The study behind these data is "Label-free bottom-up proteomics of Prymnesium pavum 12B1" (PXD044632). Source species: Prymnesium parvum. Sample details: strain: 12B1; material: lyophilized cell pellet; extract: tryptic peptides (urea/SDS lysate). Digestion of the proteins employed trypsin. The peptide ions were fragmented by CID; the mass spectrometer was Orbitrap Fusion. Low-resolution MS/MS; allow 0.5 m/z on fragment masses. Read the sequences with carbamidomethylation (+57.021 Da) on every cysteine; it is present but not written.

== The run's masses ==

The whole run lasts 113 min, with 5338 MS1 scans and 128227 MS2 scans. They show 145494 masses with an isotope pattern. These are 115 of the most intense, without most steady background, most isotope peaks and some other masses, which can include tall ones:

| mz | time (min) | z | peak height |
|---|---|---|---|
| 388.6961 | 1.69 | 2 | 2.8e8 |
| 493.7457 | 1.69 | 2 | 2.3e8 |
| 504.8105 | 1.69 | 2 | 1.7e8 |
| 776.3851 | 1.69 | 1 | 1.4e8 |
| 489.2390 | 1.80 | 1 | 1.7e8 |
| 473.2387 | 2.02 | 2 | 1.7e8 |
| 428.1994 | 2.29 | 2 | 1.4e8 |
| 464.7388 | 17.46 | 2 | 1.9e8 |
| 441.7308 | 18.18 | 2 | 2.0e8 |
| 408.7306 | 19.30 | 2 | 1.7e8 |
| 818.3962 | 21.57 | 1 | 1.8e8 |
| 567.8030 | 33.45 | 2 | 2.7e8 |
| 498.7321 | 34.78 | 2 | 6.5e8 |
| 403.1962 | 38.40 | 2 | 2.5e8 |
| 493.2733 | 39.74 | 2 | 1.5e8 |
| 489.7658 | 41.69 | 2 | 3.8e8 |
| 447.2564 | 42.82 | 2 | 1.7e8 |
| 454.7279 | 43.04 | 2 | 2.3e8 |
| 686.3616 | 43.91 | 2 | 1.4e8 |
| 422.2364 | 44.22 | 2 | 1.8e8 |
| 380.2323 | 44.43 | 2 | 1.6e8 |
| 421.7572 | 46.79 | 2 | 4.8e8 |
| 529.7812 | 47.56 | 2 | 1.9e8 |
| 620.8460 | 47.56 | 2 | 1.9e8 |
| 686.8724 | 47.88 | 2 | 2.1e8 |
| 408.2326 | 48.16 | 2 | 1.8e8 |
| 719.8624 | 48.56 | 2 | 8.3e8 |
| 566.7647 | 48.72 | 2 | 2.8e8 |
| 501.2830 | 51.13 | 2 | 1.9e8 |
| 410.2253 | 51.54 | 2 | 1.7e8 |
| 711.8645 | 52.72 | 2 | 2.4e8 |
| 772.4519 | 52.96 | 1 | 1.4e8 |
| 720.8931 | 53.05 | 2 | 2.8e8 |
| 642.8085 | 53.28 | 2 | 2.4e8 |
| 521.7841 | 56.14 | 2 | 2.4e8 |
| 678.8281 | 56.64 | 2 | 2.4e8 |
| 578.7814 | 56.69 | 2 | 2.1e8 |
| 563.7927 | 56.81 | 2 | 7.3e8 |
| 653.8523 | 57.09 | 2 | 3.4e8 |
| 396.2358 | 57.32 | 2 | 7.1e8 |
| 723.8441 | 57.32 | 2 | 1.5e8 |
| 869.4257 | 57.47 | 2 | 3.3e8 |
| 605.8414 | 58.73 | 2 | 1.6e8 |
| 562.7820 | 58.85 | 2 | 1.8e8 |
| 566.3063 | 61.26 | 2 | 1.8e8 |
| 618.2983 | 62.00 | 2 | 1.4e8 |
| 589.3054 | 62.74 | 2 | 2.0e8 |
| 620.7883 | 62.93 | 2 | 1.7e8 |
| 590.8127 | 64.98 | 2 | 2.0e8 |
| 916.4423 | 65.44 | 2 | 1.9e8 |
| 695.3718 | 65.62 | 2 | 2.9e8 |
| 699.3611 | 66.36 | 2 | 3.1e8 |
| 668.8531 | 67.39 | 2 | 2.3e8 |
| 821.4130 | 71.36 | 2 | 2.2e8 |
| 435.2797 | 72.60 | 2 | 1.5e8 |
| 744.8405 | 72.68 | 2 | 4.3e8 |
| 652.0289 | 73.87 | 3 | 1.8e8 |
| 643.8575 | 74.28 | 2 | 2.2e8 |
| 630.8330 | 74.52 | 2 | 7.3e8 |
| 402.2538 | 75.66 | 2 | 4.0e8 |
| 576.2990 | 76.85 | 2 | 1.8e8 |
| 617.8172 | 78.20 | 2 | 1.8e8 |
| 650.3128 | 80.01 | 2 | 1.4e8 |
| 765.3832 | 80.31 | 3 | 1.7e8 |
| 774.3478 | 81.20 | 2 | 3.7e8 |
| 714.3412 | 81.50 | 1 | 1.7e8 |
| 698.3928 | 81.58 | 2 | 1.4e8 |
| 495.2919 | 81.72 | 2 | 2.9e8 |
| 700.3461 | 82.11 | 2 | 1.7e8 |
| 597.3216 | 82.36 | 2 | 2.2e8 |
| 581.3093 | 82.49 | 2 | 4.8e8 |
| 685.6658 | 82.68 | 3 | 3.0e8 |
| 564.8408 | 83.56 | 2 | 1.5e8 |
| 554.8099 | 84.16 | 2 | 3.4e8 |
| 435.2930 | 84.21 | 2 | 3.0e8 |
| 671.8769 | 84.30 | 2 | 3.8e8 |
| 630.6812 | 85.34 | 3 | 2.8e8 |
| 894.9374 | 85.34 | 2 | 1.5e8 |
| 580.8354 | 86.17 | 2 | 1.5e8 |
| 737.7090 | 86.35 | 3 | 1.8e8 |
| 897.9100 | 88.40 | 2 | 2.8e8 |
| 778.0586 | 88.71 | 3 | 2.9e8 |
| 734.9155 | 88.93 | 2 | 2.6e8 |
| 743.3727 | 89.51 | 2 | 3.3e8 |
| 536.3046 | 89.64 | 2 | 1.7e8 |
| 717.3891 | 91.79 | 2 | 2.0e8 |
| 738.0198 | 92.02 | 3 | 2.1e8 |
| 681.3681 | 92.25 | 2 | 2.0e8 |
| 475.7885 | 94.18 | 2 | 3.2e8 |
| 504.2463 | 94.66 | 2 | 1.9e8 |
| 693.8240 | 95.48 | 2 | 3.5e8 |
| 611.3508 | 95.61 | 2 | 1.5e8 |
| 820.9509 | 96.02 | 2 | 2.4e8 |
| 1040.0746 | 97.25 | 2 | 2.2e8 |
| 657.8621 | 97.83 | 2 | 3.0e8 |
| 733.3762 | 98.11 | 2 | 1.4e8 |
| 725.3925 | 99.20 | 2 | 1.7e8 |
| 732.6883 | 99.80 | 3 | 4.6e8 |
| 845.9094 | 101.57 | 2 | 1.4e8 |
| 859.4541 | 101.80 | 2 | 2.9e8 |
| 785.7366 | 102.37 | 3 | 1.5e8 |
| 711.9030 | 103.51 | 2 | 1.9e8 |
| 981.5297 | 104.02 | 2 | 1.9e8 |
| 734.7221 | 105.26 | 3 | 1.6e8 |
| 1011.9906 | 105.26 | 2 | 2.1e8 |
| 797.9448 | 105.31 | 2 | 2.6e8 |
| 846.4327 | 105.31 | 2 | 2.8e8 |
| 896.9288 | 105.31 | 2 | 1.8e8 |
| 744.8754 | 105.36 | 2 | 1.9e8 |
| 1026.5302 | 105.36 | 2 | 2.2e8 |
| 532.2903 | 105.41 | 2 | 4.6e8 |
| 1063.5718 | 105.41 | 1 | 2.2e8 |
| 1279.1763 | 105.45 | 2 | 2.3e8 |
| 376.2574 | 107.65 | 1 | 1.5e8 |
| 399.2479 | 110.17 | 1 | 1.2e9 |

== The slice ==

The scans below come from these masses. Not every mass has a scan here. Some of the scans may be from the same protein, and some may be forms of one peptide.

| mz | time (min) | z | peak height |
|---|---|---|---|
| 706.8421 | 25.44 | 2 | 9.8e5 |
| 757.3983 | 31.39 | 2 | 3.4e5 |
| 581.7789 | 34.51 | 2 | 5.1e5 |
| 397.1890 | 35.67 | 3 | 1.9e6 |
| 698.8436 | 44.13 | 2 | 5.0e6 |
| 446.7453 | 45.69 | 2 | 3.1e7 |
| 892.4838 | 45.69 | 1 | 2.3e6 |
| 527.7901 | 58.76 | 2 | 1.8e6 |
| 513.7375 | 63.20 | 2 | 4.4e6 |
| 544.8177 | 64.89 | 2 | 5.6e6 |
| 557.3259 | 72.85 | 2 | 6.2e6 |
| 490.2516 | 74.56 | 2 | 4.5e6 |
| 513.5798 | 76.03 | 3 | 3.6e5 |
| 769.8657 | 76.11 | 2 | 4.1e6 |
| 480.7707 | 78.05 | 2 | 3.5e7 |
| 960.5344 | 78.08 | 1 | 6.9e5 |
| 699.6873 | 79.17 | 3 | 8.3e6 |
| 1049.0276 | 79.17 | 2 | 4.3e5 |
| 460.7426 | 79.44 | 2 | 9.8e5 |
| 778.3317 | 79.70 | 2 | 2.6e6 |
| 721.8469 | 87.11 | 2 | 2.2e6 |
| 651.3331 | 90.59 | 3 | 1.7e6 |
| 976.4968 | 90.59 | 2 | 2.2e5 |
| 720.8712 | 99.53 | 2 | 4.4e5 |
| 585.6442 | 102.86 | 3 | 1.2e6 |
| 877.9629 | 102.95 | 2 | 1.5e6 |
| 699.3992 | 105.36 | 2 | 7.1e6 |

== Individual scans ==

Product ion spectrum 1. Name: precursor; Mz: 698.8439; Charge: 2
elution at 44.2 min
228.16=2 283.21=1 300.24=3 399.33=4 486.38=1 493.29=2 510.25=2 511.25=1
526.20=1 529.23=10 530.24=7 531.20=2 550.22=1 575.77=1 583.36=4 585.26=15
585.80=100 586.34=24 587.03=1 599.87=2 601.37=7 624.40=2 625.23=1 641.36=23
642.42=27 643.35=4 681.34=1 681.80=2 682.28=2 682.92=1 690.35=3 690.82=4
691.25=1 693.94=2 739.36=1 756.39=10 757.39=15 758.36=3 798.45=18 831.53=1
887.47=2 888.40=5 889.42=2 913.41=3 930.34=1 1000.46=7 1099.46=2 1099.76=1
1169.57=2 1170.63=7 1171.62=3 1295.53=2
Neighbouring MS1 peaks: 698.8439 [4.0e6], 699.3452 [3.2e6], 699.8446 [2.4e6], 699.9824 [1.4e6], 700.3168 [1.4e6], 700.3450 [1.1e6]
Assignments:
642.42 → y12(2+)
641.36 → y6 or b6
585.26 → y11(2+)
756.39 → y7
510.25 → b5
511.25 → b5 iso1
Peptide matches:
- INPGQMDPPTQAK	probable, 90%

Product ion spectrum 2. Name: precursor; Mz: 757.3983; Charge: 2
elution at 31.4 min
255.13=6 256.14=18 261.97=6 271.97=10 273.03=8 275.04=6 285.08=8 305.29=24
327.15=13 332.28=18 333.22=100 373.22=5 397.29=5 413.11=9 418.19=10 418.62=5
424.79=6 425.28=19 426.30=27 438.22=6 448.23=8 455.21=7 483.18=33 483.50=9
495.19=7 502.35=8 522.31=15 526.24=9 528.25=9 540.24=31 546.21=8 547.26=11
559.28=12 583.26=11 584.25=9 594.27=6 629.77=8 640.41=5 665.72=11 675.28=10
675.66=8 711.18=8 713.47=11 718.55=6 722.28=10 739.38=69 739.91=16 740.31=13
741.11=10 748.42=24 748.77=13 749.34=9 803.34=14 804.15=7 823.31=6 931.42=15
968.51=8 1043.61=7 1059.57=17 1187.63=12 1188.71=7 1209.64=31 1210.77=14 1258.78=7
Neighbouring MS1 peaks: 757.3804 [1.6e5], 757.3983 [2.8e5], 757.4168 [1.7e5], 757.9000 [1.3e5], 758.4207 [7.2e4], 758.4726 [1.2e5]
Assignments:
1209.64 → b11
748.42 → p-H2O(2+)
305.29 → y3
256.14 → b3
1059.57 → y9
931.42 → y8
803.34 → y7
1210.77 → b11 iso1
327.15 → b4
1187.63 → y10
583.26 → b6
418.19 → y4
675.28 → y6
528.25 → y5-H2O
629.77 → y11(2+)
546.21 → y5
968.51 → b9
1188.71 → y10 iso1
804.15 → y7 iso1
455.21 → b5
1258.78 → y11
438.22 → b5-NH3
594.27 → y10(2+)
Peptide matches:
- LAAAQQQQEQISAK	confident, 99%

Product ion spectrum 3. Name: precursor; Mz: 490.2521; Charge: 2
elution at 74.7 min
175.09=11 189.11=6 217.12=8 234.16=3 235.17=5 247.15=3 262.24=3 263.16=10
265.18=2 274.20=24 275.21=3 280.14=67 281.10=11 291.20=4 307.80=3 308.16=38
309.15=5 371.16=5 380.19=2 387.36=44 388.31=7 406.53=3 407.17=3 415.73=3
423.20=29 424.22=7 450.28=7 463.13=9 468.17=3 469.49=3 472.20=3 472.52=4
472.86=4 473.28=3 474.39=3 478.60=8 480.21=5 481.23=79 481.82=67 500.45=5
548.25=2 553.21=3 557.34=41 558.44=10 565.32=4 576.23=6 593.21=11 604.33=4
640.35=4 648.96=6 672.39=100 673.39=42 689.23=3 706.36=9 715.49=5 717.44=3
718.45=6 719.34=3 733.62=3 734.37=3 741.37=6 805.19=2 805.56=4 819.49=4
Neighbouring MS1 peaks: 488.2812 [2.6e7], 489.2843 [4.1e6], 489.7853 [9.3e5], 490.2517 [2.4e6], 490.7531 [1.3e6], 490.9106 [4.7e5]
Assignments:
672.39 → y6
481.23 → p-H2O(2+)
280.14 → a2
387.36 → y3
673.39 → y6 iso1
557.34 → y5
308.16 → b2
423.20 → b3
274.20 → y2
593.21 → b5
175.09 → y1
558.44 → y5 iso1
463.13 → b4-NH3
706.36 → b6
388.31 → y3 iso1
424.22 → b3 iso1
500.45 → y4
480.21 → b4
819.49 → y7
Peptide matches:
- CFDGLIVR	likely, 75%
- CFDGIIVR	unlikely, 20%

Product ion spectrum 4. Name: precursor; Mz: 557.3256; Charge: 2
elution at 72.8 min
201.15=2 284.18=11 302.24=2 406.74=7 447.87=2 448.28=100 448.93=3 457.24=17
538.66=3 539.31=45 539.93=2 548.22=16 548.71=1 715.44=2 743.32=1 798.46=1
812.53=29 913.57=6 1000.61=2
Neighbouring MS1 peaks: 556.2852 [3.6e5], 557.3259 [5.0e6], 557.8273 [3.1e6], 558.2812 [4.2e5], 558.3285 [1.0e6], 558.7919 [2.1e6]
Assignments:
448.28 → y9-H2O(2+)
812.53 → y8
457.24 → y9(2+)
548.22 → p-H2O(2+)
284.18 → b3-H2O
406.74 → y8(2+)
913.57 → y9
715.44 → y7
201.15 → b2
302.24 → b3
1000.61 → y10
Peptide matches:
- ISTPGAVDLIK	probable, 90%

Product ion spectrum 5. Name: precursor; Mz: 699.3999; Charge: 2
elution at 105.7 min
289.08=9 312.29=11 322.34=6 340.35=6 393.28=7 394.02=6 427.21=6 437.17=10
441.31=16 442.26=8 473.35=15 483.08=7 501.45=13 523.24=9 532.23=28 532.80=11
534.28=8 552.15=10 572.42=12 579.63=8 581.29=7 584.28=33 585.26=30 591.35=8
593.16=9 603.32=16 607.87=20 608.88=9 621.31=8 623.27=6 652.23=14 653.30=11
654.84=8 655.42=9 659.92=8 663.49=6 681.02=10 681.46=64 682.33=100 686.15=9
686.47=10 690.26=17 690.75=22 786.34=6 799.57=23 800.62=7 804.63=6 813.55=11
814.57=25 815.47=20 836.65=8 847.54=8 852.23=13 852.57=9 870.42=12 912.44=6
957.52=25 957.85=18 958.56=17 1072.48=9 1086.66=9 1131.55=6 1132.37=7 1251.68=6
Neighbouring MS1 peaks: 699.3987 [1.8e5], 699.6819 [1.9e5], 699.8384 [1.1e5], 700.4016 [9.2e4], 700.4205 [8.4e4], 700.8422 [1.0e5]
Assignments:
957.52 → y10
799.57 → y8
690.75 → p-H2O(2+)
441.31 → b4
501.45 → y5
572.42 → y6
312.29 → b3
686.47 → y7
1086.66 → y11
852.57 → y9-H2O
800.62 → y8 iso1
581.29 → b6-H2O
1251.68 → b13
Peptide matches:
- TPLESALNAIVAAK	confident, 99%

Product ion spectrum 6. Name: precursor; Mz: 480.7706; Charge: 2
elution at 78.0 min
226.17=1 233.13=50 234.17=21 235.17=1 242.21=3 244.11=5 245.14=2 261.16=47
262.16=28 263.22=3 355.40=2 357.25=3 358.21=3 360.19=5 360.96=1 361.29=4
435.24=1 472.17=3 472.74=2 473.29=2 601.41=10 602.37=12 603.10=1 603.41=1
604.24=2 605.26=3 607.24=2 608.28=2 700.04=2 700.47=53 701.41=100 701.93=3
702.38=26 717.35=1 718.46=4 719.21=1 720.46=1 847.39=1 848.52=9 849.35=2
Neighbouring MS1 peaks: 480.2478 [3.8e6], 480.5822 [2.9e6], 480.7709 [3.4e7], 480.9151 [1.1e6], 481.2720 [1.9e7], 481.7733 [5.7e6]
Assignments:
700.47 → y6
233.13 → a2
261.16 → b2
601.41 → y5
360.19 → b3
244.11 → y2
357.25 → y3
604.24 → b5
Peptide matches:
- LFVEDLPK	confident, 99%

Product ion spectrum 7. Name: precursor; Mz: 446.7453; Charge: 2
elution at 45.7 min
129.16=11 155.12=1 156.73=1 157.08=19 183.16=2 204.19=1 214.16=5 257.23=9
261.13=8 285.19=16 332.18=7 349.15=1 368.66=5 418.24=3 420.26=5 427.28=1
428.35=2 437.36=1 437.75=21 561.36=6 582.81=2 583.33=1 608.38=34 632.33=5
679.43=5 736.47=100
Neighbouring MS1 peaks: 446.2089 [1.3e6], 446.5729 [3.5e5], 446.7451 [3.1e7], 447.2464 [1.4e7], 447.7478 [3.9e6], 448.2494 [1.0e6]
Assignments:
736.47 → y8
608.38 → y6
437.75 → p-H2O(2+)
157.08 → b2
285.19 → b4
129.16 → a2 or y1-H2O
257.23 → a4
261.13 → y3
332.18 → y4
561.36 → b6
679.43 → y7
368.66 → y8(2+)
214.16 → b3
420.26 → a5
632.33 → b7
418.24 → y9(2+)
204.19 → y2
Peptide matches:
- GVGAYLAGGK	confident, 99%

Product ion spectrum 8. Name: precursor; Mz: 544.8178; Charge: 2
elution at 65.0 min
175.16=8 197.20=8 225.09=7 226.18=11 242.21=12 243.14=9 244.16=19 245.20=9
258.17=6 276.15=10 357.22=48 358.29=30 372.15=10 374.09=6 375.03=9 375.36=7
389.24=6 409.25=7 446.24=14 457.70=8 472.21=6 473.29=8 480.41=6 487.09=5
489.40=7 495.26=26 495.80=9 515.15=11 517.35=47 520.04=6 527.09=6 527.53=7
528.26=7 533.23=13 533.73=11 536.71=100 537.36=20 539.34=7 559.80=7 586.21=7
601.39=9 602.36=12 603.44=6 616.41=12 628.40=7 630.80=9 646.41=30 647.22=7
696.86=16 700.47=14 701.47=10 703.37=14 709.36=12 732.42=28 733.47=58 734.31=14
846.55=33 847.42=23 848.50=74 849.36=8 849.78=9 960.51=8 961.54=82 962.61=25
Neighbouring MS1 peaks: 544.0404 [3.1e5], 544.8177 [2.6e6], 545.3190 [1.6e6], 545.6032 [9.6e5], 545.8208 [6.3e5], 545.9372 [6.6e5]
Compared with scan 6, the neutral mass is about 128.09 Da heavier. Shared peaks include scan 6's y2, y3, y5 and y6. Shifted by that mass: that scan's b2 to 389.24 (b3 here), b5 to 732.42 (b6 here).
Assignments:
536.71 → p-NH3(2+)
357.22 → y3
732.42 → b6
847.42 → y7
244.16 → y2
700.47 → y6
242.21 → b2
226.18 → y2-H2O
372.15 → b3-NH3
601.39 → y5
960.51 → y8
225.09 → b2-NH3
472.21 → y4
389.24 → b3
Peptide matches:
- KLFVEDLPK	confident, 99%

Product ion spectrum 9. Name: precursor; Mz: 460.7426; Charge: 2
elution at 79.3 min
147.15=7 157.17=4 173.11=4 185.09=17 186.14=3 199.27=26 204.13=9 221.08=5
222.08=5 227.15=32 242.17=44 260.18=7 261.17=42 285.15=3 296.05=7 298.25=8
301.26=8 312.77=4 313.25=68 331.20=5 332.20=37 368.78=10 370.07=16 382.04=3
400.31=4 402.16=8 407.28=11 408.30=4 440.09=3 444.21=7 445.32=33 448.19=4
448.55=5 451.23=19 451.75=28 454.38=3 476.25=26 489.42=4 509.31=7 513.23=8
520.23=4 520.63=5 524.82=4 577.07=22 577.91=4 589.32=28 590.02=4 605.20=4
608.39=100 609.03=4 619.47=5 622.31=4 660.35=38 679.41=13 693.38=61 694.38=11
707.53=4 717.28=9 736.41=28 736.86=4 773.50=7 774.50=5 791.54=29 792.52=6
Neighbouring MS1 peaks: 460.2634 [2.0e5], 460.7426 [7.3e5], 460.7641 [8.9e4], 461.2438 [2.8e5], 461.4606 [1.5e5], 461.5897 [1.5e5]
Compared with scan 7, this peptide measures about 27.99 Da heavier. The peaks in common include that scan's y2, y3, y4, y6, y7, y8 and y8(2+). Shifted by that mass: that scan's b2 to 185.09, b3 to 242.17, b4 to 313.25, b6 to 589.32, b7 to 660.35.
Assignments:
608.39 → y6
313.25 → b4
242.17 → b3
261.17 → y3
660.35 → b7
332.20 → y4
445.32 → y5
451.75 → p-H2O(2+)
736.41 → y8
589.32 → b6
476.25 → b5
185.09 → b2
679.41 → y7
368.78 → y8(2+)
204.13 → y2
717.28 → b8
147.15 → y1
157.17 → a2
285.15 → a4
Peptide matches:
- [Formyl]-GVGAYLAGGK	probable, 90%

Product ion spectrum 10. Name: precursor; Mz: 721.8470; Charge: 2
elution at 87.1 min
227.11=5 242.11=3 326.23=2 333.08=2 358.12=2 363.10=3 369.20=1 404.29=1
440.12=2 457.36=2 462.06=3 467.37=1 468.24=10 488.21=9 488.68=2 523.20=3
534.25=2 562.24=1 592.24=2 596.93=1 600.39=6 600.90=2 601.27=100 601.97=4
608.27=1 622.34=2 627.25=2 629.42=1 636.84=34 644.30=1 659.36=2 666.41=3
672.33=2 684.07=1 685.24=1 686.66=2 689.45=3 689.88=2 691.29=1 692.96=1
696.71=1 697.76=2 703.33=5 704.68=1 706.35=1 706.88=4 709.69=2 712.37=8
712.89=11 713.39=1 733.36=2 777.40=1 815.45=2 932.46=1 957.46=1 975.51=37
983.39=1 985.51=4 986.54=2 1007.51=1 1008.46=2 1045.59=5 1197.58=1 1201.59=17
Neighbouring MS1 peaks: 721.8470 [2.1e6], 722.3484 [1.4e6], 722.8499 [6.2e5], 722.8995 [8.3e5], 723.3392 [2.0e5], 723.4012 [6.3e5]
Assignments:
601.27 → y10(2+)
975.51 → y8
636.84 → y11(2+)
1201.59 → y10
712.89 → p-H2O(2+)
468.24 → b5
488.21 → y8(2+)
666.41 → y5
242.11 → b3
333.08 → y2
592.24 → y10-H2O(2+)
672.33 → y12(2+)
Peptide matches:
- VAAPEPPDFDAWK	confident, 99%

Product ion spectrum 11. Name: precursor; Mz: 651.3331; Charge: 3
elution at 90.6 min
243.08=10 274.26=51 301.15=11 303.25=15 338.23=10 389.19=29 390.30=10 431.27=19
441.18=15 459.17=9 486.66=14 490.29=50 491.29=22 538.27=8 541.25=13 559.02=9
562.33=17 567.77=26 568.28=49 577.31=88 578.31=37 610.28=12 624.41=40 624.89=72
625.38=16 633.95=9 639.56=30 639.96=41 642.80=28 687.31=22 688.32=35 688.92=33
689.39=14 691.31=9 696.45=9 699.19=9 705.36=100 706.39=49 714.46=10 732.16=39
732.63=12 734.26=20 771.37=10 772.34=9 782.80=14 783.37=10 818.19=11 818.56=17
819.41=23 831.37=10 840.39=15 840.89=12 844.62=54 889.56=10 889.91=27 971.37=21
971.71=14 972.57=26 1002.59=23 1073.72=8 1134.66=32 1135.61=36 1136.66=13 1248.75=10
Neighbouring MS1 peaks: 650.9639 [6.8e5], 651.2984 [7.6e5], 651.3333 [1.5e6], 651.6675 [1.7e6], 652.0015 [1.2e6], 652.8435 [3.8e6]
Assignments:
705.36 → y6
577.31 → y5
274.26 → y2
490.29 → y4
568.28 → b10(2+)
706.39 → y6 iso1
624.41 → b11(2+)
732.16 → b13(2+)
578.31 → y5 iso1
688.32 → b12(2+) or y6-NH3
1134.66 → b10
389.19 → y3
818.56 → y7
840.39 → b15(2+)
390.30 → y3 iso1
771.37 → b7
889.56 → b16(2+)
559.02 → b10-H2O(2+)
Peptide matches:
- AITKEEVEAYLQSTDVR	confident, 99%

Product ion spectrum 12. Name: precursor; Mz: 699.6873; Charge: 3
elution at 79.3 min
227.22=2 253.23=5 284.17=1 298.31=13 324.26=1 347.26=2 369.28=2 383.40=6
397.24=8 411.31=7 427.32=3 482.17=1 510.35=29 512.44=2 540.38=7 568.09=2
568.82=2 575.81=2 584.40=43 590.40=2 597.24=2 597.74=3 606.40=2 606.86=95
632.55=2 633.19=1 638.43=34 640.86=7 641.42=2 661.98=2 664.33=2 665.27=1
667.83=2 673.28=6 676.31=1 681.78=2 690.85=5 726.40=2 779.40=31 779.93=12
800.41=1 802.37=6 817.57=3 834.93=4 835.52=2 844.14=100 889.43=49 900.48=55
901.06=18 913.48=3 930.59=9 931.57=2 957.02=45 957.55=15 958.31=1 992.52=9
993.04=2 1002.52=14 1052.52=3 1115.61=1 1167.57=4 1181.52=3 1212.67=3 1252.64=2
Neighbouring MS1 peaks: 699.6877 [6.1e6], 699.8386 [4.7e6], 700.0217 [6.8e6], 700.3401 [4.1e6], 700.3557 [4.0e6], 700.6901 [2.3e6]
Assignments:
844.14 → y16(2+)
900.48 → y17(2+)
957.02 → y18(2+)
584.40 → y12(2+)
638.43 → y18(3+)
779.40 → y15(2+)
298.31 → b3
930.59 → b8
992.52 → y19(2+)
411.31 → b4
540.38 → b5
640.86 → y13(2+)
383.40 → a4
802.37 → y9-NH3
673.28 → y8-NH3
834.93 → y16-H2O(2+)
1167.57 → y12
1052.52 → y11-H2O
817.57 → b7
913.48 → b8-NH3
931.57 → b8 iso1
Peptide matches:
- LALIEYNIPNHESGVGGADK	probable, 90%

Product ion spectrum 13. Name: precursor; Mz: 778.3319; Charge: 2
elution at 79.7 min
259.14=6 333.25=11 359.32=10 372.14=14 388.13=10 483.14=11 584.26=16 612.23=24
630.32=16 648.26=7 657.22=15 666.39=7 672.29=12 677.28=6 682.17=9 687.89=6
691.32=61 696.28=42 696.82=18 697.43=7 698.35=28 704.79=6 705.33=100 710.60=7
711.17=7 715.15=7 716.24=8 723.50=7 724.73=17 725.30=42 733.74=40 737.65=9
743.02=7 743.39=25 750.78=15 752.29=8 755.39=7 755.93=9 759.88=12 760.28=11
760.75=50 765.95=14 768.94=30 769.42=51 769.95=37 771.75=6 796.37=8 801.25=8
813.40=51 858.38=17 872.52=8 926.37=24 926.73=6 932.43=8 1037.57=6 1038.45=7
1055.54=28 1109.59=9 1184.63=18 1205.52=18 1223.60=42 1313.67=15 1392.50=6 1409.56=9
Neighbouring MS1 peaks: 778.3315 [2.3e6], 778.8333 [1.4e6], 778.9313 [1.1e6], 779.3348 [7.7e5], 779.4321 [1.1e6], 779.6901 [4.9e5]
Assignments:
705.33 → b11(2+)
813.40 → y7
769.42 → p-H2O(2+)
1223.60 → b10
733.74 → b12(2+)
698.35 → y6
1055.54 → y9
743.39 → b6
926.37 → y8
612.23 → b5-H2O
1205.52 → b10-H2O
1184.63 → y10
858.38 → b7
584.26 → y5
630.32 → b5
1313.67 → y11
372.14 → b3
483.14 → b4-H2O
333.25 → y3
1109.59 → b9
1409.56 → b11
796.37 → y7-NH3
1038.45 → y9-NH3
1037.57 → y9-H2O
1392.50 → b11-NH3
Peptide matches:
- EIEEELDNHNWGA	confident, 99%

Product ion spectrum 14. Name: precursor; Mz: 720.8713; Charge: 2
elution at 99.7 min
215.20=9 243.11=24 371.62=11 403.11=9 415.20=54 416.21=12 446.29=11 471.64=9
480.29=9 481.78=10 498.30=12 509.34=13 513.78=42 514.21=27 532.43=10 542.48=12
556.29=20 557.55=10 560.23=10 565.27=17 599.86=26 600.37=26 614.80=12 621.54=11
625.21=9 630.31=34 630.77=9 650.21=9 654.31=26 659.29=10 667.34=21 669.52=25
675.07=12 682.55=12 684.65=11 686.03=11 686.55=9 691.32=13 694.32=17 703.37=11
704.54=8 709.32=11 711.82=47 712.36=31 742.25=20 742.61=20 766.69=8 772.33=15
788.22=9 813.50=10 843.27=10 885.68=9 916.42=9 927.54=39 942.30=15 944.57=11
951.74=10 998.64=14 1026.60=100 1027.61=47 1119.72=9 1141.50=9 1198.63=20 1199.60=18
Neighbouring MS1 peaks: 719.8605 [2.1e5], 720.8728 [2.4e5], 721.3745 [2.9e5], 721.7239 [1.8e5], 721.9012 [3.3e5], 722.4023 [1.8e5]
Assignments: no ion series assigned
Peptide matches: unidentified

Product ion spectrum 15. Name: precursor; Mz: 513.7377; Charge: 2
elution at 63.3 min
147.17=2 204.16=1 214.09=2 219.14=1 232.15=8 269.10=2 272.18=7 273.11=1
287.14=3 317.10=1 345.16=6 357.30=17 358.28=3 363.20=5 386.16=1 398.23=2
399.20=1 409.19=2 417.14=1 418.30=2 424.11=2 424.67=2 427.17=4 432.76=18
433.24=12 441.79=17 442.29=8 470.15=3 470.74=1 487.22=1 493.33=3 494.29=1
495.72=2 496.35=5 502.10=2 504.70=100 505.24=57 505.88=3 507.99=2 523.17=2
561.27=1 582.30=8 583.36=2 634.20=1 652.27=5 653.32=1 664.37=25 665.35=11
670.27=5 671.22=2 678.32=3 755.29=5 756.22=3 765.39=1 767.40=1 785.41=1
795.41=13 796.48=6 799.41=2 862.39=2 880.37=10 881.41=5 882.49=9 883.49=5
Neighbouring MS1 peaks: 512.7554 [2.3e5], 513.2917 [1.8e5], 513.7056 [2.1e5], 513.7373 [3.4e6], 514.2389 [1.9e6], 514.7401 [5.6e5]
Assignments:
504.70 → p-H2O(2+)
664.37 → y5
432.76 → y7-H2O(2+)
441.79 → y7(2+)
357.30 → y3
795.41 → y6
665.35 → y5 iso1
880.37 → b8
882.49 → y7
232.15 → b3
345.16 → b4-H2O
796.48 → y6 iso1
670.27 → b6
883.49 → y7 iso1
652.27 → b6-H2O
881.41 → b8 iso1
363.20 → b4
358.28 → y3 iso1
671.22 → b6 iso1
214.09 → b3-H2O
862.39 → b8-H2O
653.32 → b6-H2O iso1
Peptide matches:
- SGSMCFPIK	confident, 99%

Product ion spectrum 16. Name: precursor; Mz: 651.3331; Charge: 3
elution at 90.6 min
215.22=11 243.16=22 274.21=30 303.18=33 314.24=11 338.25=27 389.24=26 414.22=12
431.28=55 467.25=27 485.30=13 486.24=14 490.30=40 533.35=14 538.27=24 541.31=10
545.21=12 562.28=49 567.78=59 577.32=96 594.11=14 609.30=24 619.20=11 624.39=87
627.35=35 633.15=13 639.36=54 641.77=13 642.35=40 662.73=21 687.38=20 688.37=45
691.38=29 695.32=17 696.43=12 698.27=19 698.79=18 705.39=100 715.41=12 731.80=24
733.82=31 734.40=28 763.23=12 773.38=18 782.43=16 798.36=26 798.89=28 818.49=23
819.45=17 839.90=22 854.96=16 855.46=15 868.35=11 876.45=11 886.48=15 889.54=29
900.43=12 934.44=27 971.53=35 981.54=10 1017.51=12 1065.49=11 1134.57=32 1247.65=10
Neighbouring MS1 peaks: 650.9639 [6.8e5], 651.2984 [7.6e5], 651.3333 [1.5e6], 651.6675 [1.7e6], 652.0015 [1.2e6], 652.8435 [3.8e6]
Same precursor as scan 11 and at about the same time. Shared peaks include scan 11's b15(2+), b16(2+), y2, y3, y4, y5, y6 and y7.
Assignments:
705.39 → y6
577.32 → y5
624.39 → b11(2+)
567.78 → b10(2+)
688.37 → b12(2+)
490.30 → y4
971.53 → b9
1134.57 → b10
274.21 → y2
889.54 → b16(2+)
389.24 → y3
731.80 → b13(2+)
818.49 → y7
839.90 → b15(2+)
687.38 → y6-H2O
773.38 → b14-H2O(2+)
782.43 → b14(2+)
486.24 → b9(2+)
900.43 → b8
414.22 → b4
1247.65 → b11
981.54 → y8
Peptide matches:
- AITKEEVEAYLQSTDVR	confident, 99%

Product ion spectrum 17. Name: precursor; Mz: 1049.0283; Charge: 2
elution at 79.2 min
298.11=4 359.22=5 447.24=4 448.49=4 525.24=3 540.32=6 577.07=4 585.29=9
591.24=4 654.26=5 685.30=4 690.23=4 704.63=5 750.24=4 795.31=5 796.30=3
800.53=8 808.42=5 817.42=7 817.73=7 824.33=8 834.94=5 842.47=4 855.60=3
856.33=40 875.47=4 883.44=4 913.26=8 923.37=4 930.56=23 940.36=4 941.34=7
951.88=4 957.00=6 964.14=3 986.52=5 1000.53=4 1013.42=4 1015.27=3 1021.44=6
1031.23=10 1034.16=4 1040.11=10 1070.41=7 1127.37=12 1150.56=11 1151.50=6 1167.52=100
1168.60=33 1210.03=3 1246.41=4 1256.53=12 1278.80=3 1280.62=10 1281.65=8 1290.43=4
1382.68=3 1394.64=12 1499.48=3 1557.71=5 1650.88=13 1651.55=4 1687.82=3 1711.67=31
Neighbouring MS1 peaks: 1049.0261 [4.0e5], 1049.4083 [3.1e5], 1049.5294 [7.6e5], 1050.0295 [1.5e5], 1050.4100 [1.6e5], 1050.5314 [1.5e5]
Same neutral mass as scan 12, in a different charge state and at about the same time. Shared peaks include that scan's b3, b5, b7, b8, y12 and y18(2+).
Assignments:
1167.52 → y12
1168.60 → y12 iso1
930.56 → b8
1650.88 → b15
1394.64 → y14
1150.56 → y12-NH3
1280.62 → y13
1040.11 → p-H2O(2+)
585.29 → y7-H2O
1281.65 → y13 iso1
800.53 → b7-NH3
817.42 → b7
1070.41 → y11
957.00 → y18(2+)
1151.50 → y12-NH3 iso1
540.32 → b5
1557.71 → y15
690.23 → y8
447.24 → y5
298.11 → b3
685.30 → b6-H2O
1278.80 → b11
Peptide matches:
- LALIEYNIPNHESGVGGADK	confident, 99%

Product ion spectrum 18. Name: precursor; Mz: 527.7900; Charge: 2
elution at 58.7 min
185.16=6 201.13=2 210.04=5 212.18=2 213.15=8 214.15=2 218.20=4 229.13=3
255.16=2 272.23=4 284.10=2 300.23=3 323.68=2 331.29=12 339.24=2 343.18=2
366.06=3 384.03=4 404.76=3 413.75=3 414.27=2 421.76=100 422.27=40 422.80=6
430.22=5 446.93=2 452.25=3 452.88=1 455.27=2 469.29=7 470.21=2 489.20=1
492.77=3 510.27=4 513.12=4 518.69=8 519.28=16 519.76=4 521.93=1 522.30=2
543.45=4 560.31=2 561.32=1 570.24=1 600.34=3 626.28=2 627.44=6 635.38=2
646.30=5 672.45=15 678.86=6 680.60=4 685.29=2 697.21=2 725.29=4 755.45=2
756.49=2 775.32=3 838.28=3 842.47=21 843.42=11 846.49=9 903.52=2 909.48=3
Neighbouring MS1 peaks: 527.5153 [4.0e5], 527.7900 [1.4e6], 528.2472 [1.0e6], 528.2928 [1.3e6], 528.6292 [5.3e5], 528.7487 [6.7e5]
Assignments:
421.76 → y8(2+)
842.47 → y8
843.42 → y8 iso1
213.15 → b2
185.16 → a2
272.23 → y2
600.34 → y5
255.16 → y2-NH3
414.27 → y4
343.18 → y3
Peptide matches:
- VLNGAWAAPR	confident, 99%

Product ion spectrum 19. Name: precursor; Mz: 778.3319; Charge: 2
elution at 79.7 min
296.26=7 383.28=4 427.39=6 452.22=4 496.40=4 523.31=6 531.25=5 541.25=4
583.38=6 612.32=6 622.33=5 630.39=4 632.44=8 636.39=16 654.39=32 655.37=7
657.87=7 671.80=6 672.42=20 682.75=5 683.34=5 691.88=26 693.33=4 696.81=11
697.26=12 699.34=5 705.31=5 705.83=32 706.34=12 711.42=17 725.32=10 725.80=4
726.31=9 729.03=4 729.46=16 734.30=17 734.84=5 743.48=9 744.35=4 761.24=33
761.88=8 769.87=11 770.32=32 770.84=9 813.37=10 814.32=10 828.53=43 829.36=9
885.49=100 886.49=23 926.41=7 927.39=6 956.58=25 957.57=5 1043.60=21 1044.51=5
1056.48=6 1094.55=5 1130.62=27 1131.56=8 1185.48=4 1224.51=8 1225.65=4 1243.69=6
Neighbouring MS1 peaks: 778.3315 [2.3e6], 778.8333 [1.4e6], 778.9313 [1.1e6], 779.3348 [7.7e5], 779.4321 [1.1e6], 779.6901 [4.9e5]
The same precursor as scan 13 and at about the same time. Shared peaks include scan 13's b5, b6, y7 and y8.
Assignments:
770.32 → p-NH3(2+)
813.37 → y7
725.32 → b6-H2O
743.48 → b6
926.41 → y8
612.32 → b5-H2O
744.35 → b6 iso1
630.39 → b5
Peptide matches:
- EIEEELDNHNWGA	probable, 90%

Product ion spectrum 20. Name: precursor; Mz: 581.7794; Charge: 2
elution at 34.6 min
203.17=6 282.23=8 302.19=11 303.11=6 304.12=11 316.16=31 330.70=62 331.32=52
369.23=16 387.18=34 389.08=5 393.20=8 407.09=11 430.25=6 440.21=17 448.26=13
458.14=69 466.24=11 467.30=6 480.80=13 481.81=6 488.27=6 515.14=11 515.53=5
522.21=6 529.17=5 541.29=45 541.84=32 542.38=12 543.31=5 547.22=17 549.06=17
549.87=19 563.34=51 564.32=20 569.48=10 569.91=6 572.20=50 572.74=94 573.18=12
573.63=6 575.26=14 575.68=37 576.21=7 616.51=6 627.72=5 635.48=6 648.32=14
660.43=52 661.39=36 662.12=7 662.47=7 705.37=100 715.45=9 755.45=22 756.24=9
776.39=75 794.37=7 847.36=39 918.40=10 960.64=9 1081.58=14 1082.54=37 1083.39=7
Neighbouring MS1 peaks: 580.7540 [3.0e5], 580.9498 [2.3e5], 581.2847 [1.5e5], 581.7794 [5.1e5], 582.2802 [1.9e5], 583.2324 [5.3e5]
Assignments:
705.37 → y7
572.74 → p-H2O(2+)
776.39 → y8
458.14 → b5
847.36 → y9
387.18 → b4
316.16 → b3
440.21 → b5-H2O
547.22 → y5
369.23 → b4-H2O
648.32 → y6
480.80 → y10(2+)
448.26 → y4
515.14 → b6
715.45 → b8
960.64 → y10
203.17 → b2
Peptide matches:
- SDLAAGTVDADK	confident, 99%

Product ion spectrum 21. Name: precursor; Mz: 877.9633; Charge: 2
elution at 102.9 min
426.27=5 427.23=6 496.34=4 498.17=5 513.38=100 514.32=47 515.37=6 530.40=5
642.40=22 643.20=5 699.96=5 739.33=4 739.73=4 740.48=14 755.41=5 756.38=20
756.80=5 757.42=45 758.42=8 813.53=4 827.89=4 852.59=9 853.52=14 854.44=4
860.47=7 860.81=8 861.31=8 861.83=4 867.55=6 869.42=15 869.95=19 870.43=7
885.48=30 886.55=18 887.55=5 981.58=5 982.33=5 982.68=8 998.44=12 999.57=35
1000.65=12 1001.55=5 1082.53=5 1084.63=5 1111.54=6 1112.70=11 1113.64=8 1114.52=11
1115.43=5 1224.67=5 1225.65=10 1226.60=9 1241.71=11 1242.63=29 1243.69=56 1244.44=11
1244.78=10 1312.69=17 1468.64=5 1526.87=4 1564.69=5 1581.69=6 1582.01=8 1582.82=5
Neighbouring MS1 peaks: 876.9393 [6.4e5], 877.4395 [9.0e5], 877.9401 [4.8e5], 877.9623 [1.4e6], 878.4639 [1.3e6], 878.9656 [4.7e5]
Assignments:
513.38 → y4
514.32 → y4 iso1
757.42 → b7
999.57 → b9
885.48 → y7
1242.63 → b11
642.40 → y5
756.38 → y6
869.95 → p-NH3(2+)
886.55 → y7 iso1
740.48 → b7-NH3
853.52 → b8-NH3
1000.65 → b9 iso1
998.44 → y8
1225.65 → b11-NH3
852.59 → b8-H2O
1226.60 → b11-NH3 iso1
1113.64 → b10
758.42 → b7 iso1
867.55 → y7-H2O
427.23 → b4-NH3
1111.54 → y9
498.17 → b5-NH3
426.27 → b4-H2O
1224.67 → b11-H2O
496.34 → y4-NH3
854.44 → b8-NH3 iso1
Peptide matches:
- TQTIAEILENEPQLR	confident, 99%

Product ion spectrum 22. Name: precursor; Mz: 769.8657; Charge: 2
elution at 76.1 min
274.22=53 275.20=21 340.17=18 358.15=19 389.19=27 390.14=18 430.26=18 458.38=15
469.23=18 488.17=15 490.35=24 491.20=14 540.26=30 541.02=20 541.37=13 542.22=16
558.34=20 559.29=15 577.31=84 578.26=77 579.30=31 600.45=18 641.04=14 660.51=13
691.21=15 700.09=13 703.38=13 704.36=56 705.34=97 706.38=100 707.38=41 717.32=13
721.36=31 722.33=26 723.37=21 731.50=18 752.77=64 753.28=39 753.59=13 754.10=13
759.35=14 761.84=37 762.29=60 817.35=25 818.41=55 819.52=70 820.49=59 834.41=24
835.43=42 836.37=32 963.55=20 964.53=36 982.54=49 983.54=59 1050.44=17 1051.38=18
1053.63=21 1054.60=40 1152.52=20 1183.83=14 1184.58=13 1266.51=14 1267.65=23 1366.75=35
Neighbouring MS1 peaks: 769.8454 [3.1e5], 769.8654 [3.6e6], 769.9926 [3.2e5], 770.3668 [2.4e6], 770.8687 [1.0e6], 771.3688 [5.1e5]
Relative to scan 11, this peptide measures about 413.26 Da lighter. Shared peaks include that scan's y2, y3, y4, y5, y6 and y7. Moved by the same mass: scan 11's b7 to 358.15 (b3 here), b10 to 721.36 (b6 here).
Assignments:
705.34 → y6
577.31 → y5
818.41 → y7
274.22 → y2
761.84 → p-NH3(2+)
721.36 → b6
540.26 → b5-H2O
389.19 → y3
834.41 → b7
490.35 → y4
558.34 → b5
358.15 → b3
340.17 → b3-H2O
469.23 → b4-H2O
641.04 → y11(2+)
703.38 → b6-H2O
Peptide matches:
- EEVEAYLQSTDVR	confident, 99%

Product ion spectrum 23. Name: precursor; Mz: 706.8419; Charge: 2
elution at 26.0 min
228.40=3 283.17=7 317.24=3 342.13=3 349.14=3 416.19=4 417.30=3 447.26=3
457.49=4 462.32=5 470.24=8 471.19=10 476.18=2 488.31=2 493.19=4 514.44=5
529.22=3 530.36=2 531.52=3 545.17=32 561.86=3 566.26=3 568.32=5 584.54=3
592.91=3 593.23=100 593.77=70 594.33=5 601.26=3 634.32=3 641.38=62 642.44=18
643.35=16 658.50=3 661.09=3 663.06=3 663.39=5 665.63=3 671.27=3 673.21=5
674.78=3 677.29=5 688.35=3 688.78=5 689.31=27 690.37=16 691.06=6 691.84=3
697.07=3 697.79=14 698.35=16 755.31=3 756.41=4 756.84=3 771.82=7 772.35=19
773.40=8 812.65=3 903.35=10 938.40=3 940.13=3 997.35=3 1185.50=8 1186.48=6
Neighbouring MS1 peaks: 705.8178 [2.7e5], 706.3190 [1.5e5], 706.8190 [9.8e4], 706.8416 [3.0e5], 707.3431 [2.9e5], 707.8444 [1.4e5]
Assignments:
593.23 → y11(2+)
641.38 → y6
545.17 → y10(2+)
772.35 → b7
642.44 → y6 iso1
697.79 → p-H2O(2+)
903.35 → y8
1185.50 → y11
773.40 → b7 iso1
1186.48 → y11 iso1
493.19 → b5-NH3
756.41 → y7
755.31 → b7-NH3
447.26 → y4
Peptide matches:
- INPGQM[Oxidation]DPPTQAK	confident, 99%

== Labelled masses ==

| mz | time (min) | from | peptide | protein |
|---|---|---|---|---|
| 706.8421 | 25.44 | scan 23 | INPGQM[Oxidation]DPPTQAK | DUF6815 domain-containing protein (A0AB34JDR4) |
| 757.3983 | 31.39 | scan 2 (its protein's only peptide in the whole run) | LAAAQQQQEQISAK | Spindle assembly abnormal protein 6 N-terminal domain-containing protein (A0AB34IQP9) (rests on one peptide) |
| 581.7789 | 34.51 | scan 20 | SDLAAGTVDADK | ATP synthase subunit d, mitochondrial (A0AB34K7X9) |
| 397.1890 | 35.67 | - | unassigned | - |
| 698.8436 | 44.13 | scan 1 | INPGQMDPPTQAK | DUF6815 domain-containing protein (A0AB34JDR4) |
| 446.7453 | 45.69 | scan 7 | GVGAYLAGGK | DUF6815 domain-containing protein (A0AB34JDR4) |
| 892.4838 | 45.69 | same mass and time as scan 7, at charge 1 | GVGAYLAGGK | DUF6815 domain-containing protein (A0AB34JDR4) |
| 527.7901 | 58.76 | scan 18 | VLNGAWAAPR | Anoctamin transmembrane domain-containing protein (A0AB34J212) |
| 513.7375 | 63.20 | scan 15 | SGSMCFPIK | DUF6815 domain-containing protein (A0AB34JDR4) |
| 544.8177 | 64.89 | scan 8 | KLFVEDLPK | DUF6815 domain-containing protein (A0AB34JDR4) |
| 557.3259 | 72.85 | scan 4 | ISTPGAVDLIK | ATP synthase subunit d, mitochondrial (A0AB34K7X9) |
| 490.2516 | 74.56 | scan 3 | CFDGLIVR (I or L uncertain) | DUF6815 domain-containing protein (A0AB34JDR4) |
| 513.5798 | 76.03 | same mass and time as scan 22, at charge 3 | EEVEAYLQSTDVR | DUF6815 domain-containing protein (A0AB34JDR4) |
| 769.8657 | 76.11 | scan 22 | EEVEAYLQSTDVR | DUF6815 domain-containing protein (A0AB34JDR4) |
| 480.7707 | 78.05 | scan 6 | LFVEDLPK | DUF6815 domain-containing protein (A0AB34JDR4) |
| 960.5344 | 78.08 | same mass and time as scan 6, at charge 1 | LFVEDLPK | DUF6815 domain-containing protein (A0AB34JDR4) |
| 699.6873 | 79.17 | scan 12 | LALIEYNIPNHESGVGGADK | DUF6815 domain-containing protein (A0AB34JDR4) |
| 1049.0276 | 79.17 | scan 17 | LALIEYNIPNHESGVGGADK | DUF6815 domain-containing protein (A0AB34JDR4) |
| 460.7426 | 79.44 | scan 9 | [Formyl]-GVGAYLAGGK | DUF6815 domain-containing protein (A0AB34JDR4) |
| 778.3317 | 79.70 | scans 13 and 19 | EIEEELDNHNWGA | ATP synthase subunit d, mitochondrial (A0AB34K7X9) |
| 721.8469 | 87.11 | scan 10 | VAAPEPPDFDAWK | ATP synthase subunit d, mitochondrial (A0AB34K7X9) |
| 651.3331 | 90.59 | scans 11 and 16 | AITKEEVEAYLQSTDVR | DUF6815 domain-containing protein (A0AB34JDR4) |
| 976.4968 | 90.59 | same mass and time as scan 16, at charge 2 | AITKEEVEAYLQSTDVR | DUF6815 domain-containing protein (A0AB34JDR4) |
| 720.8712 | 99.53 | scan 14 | unassigned | - |
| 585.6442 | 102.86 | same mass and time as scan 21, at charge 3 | TQTIAEILENEPQLR | ATP synthase subunit d, mitochondrial (A0AB34K7X9) |
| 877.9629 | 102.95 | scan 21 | TQTIAEILENEPQLR | ATP synthase subunit d, mitochondrial (A0AB34K7X9) |
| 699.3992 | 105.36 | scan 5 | TPLESALNAIVAAK | DUF6815 domain-containing protein (A0AB34JDR4) |

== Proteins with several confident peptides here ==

- Scans 1, 3, 5, 6, 7, 8, 9, 11, 12, 15, 16, 17, 22 and 23: 10 peptides of DUF6815 domain-containing protein (AB1Y20_023403, A0AB34JDR4). These scans cover residues 2-32, 78-97, 116-124, 139-159, 301-310 and 378-386 of its 1337 residues.
- Scans 4, 10, 13, 19, 20 and 21: 5 peptides of ATP synthase subunit d, mitochondrial (AB1Y20_010103, A0AB34K7X9). These scans cover residues 54-65, 93-105, 108-118, 189-203 and 205-217 of its 217 residues.